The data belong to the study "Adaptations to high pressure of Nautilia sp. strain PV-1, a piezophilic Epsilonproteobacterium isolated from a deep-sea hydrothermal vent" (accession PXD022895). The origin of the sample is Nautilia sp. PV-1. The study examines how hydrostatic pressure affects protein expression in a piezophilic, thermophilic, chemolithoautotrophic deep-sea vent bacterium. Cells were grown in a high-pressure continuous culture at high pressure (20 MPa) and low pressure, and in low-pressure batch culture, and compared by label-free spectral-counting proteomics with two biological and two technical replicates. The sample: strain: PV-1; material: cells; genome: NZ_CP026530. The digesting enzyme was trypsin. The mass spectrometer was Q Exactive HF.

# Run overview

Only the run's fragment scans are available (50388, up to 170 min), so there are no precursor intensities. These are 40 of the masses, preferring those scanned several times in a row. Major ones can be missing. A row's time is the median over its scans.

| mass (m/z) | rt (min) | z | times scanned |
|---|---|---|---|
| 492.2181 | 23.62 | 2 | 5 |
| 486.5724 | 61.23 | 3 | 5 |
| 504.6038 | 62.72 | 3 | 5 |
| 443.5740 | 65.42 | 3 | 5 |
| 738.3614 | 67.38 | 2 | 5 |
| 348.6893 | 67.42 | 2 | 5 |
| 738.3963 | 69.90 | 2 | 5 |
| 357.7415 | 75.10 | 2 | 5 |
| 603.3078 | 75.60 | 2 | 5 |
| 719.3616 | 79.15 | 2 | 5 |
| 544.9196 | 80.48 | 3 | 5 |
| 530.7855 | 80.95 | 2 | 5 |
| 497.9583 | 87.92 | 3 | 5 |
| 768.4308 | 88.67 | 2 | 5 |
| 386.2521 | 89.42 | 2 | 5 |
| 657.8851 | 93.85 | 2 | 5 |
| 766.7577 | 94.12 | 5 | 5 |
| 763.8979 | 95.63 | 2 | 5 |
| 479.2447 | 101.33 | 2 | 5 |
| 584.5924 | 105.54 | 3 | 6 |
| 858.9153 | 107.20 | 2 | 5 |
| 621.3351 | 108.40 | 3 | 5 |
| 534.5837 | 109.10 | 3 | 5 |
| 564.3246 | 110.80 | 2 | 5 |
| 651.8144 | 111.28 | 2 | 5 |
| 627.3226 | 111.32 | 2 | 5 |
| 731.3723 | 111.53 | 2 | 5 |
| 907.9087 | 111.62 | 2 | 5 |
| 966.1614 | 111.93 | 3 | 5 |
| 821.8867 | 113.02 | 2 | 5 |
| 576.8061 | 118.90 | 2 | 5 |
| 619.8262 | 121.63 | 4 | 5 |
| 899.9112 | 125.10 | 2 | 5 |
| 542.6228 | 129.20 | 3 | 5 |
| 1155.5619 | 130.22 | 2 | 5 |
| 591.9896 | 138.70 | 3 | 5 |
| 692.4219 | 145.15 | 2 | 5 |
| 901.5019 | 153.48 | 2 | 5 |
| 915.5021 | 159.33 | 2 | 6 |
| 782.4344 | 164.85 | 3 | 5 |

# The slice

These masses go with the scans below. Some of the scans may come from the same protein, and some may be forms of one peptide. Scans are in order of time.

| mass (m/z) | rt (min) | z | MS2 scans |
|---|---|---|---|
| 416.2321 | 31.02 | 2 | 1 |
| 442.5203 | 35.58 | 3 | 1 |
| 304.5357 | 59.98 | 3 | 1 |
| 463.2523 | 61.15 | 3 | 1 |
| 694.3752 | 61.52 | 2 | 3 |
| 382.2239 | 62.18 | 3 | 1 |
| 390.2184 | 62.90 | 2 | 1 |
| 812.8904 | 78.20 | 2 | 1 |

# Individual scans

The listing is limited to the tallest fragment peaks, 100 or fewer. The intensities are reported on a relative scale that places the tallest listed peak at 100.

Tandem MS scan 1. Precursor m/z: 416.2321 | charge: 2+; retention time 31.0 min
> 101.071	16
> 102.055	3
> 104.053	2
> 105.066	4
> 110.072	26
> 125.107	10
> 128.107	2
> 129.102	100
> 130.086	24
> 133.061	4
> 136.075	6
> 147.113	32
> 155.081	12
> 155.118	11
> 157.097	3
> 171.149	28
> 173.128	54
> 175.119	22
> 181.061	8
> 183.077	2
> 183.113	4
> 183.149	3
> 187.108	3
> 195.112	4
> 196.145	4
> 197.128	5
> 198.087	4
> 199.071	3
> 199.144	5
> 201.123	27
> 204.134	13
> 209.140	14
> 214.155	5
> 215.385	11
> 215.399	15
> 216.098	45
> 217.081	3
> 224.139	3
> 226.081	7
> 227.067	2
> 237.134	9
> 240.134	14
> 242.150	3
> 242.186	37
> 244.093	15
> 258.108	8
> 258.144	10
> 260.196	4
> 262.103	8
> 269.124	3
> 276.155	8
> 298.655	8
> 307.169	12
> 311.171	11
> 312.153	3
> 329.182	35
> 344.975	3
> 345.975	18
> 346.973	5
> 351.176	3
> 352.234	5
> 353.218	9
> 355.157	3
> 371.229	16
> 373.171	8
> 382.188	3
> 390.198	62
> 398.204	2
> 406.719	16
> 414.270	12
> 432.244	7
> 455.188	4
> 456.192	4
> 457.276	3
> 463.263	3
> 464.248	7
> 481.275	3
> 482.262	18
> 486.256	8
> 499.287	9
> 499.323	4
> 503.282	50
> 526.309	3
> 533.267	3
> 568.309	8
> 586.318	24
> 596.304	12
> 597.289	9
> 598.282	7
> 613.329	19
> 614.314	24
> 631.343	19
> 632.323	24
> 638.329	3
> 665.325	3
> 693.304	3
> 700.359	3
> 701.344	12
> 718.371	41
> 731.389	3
Putative peptide: LSQLKEN (confidence 95%)
Peak assignments:
101.07,Imm-Q
102.06,Imm-E
133.06,y1
173.13,a2
183.11,b2-H2O
201.12,b2
244.09,y2-H2O
262.10,y2
307.17,y5-H2O++
311.17,b3-H2O
312.15,b3-NH3
329.18,b3
351.18,y6-NH3++
353.22,internal LKE-H2O
371.23,internal LKE
373.17,y3-NH3
390.20,y3
457.28,internal SQLK
486.26,y4-NH3
499.29,internal QLKE
503.28,y4
613.33,y5-H2O
614.31,y5-NH3
631.34,y5
700.36,y6-H2O
701.34,y6-NH3
718.37,y6

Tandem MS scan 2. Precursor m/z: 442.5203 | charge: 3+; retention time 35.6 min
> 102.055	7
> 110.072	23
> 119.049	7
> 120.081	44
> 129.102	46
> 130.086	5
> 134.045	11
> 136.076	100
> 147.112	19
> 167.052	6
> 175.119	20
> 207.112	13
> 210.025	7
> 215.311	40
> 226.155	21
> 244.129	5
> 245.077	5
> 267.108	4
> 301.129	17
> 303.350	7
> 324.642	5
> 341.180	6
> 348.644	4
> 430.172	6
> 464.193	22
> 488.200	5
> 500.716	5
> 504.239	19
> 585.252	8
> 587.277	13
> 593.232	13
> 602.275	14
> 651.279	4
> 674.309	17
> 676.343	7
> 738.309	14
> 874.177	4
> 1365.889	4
Putative peptide: none found

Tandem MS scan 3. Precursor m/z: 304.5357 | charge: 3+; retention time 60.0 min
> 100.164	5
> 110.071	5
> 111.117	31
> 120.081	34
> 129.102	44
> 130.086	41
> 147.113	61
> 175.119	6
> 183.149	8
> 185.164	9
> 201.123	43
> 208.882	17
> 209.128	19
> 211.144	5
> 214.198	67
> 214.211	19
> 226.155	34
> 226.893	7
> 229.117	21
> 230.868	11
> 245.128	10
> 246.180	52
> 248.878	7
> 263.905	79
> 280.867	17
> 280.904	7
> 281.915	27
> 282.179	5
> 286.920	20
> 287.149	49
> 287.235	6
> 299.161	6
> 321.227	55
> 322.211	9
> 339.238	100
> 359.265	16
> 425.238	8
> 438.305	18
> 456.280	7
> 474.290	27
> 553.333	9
Putative peptide: KPIVDIVK (confidence 99%)
Peak assignments:
129.10,y1-H2O
130.09,y1-NH3
147.11,y1
201.12,internal DI-CO
209.13,b2-NH3
211.14,b4-NH3++
226.16,b2
229.12,internal DI
246.18,y2
321.23,b3-H2O
322.21,b3-NH3
339.24,b3
359.27,y3
425.24,internal PIVD
438.31,b4
456.28,y4-H2O
474.29,y4
553.33,b5

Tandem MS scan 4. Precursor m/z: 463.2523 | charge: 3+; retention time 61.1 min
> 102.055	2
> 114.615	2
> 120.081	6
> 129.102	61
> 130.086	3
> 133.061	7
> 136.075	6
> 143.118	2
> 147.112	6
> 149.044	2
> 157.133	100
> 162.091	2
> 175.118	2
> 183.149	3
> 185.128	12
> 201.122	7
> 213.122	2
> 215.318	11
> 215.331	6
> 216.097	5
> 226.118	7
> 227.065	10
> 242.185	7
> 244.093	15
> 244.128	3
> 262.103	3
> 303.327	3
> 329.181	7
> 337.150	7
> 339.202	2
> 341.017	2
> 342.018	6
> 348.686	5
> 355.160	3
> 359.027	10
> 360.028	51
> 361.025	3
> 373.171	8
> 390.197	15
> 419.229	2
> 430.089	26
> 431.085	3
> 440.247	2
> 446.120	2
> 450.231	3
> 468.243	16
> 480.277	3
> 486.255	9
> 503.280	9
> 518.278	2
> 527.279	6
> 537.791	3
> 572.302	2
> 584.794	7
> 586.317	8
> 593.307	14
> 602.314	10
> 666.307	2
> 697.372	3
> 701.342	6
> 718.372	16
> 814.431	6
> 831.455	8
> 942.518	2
Against scan 1, the neutral mass is about 556.29 Da heavier. Recurring here: scan 1's y1, y2, y3, y4 and y6.
Putative peptide: AIEDKLSQLKEN (confidence 99%)
Peak assignments:
102.06,Imm-E
133.06,y1
157.13,a2
185.13,b2
201.12,internal LS
216.10,internal SQ
242.19,internal KL
244.09,y2-H2O
244.13,internal DK
262.10,y2
329.18,internal LSQ
373.17,y3-NH3
390.20,y3
480.28,y8++
486.26,y4-NH3
503.28,y4
537.79,y9++
593.31,y10-H2O++
602.31,y10++
701.34,y6-NH3
718.37,y6
814.43,y7-NH3
831.46,y7
942.52,y8-NH3

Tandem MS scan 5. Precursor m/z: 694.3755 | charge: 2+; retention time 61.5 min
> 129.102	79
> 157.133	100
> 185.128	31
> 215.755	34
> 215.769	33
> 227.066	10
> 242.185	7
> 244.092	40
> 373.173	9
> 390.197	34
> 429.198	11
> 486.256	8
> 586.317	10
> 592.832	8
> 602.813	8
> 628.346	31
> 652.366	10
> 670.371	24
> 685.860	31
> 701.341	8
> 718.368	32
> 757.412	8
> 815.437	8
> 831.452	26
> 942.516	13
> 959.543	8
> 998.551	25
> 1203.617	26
Same neutral mass as scan 4, in a different charge state and at about the same time. Recurring here: scan 4's b2, y3, y6 and y7.
Putative peptide: AIEDKLSQLKEN (confidence 99%)
Peak assignments:
157.13,a2
185.13,b2
242.19,internal KL
244.09,y2-H2O
373.17,y3-NH3
390.20,y3
429.20,b4
486.26,y4-NH3
628.35,b11++
652.37,b6-H2O
670.37,b6
685.86,prec-NH3++
701.34,y6-NH3
718.37,y6
757.41,b7
831.45,y7
942.52,y8-NH3
959.54,y8
998.55,b9
1203.62,y10

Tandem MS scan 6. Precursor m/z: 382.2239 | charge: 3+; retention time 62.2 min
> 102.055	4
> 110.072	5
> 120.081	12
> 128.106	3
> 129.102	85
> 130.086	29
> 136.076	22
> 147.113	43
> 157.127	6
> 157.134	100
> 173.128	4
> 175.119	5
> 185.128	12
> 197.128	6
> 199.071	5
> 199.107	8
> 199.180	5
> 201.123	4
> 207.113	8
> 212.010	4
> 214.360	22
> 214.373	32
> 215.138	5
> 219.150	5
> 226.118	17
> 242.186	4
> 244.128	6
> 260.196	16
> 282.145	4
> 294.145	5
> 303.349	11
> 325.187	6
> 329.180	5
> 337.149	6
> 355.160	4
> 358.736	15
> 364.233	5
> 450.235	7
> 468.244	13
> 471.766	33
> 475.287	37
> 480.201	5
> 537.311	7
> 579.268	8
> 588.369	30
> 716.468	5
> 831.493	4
Compared with scan 4, this peptide measures about 243.09 Da lighter. The peaks in common include scan 4's b2. Moved by the same mass, divided by the ion's charge: scan 4's y3 to 147.11 (y1 here), y4 to 260.20 (y2 here), y6 to 475.29 (y4 here), y7 to 588.37 (y5 here), y8++ to 358.74 (y6++ here).
Putative peptide: AIEDKLSQLK (confidence 99%)
Peak assignments:
102.06,Imm-E
129.10,y1-H2O
130.09,y1-NH3
147.11,y1
157.13,a2
173.13,internal LS-CO
185.13,b2
201.12,internal LS
242.19,y2-H2O
244.13,internal DK
260.20,y2
329.18,internal LSQ
358.74,y6++
471.77,y8-H2O++
475.29,y4
537.31,y9++
588.37,y5
716.47,y6
831.49,y7

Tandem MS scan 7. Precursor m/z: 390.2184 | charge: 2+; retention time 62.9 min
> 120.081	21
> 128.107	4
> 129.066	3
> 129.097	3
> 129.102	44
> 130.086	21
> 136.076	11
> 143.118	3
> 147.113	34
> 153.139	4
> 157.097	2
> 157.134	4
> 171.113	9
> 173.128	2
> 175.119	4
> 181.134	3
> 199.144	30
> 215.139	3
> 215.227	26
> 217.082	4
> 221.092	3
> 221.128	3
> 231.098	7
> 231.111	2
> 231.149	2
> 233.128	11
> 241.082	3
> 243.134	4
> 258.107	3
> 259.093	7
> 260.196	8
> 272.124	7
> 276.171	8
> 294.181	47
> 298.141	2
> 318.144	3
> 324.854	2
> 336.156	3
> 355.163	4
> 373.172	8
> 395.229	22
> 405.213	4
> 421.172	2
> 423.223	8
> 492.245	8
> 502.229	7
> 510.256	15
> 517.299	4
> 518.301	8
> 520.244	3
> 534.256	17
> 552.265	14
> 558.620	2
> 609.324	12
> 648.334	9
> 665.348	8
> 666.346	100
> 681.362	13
Putative peptide: IGVDTFK (confidence 99%)
Peak assignments:
120.08,Imm-F
129.10,y1-H2O
130.09,y1-NH3
143.12,a2
147.11,y1
157.10,internal GV
171.11,b2
217.08,internal DT
272.12,internal GVD
276.17,y2-H2O
294.18,y2
373.17,internal GVDT
395.23,y3
492.25,y4-H2O
510.26,y4
609.32,y5
648.33,y6-H2O
666.35,y6

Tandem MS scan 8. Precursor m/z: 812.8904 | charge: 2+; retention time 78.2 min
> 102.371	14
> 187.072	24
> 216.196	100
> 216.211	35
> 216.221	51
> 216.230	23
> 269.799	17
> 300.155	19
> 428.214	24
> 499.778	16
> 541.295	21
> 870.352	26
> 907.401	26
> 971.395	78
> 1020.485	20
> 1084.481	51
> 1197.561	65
Putative peptide: GAGEILLTSM(ox)DTDGTK (confidence 90%)
Peak assignments:
187.07,internal GE
300.16,internal GEI
428.21,b5
541.30,b6
870.35,y8
907.40,y9-CH4SO
971.40,y9
1020.49,y10-CH4SO
1084.48,y10
1197.56,y11

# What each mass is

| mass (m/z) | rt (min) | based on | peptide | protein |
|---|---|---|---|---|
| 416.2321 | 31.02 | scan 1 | LSQLKEN | rpoA |
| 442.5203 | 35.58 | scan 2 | unlabelled | - |
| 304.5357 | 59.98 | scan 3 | KPIVDIVK | hisF |
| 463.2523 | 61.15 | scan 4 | AIEDKLSQLKEN | rpoA |
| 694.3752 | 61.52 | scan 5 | AIEDKLSQLKEN | rpoA |
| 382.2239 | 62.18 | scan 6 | AIEDKLSQLK | rpoA |
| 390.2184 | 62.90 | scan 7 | IGVDTFK | Co-chaperone protein DnaJ (B9L5J4) |
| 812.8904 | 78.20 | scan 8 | GAGEILLTSM(ox)DTDGTK | hisF |

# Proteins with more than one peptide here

- Scans 1, 4, 5 and 6: 3 peptides of DNA-directed RNA polymerase subunit alpha (rpoA, B9L6T7, Nautilia profundicola). These scans cover residues 319-330 of its 330 residues.
- Scans 3 and 8: 2 peptides of Imidazole glycerol phosphate synthase subunit HisF (hisF, B9L718, Nautilia profundicola). These scans cover residues 62-69 and 167-182 of its 254 residues.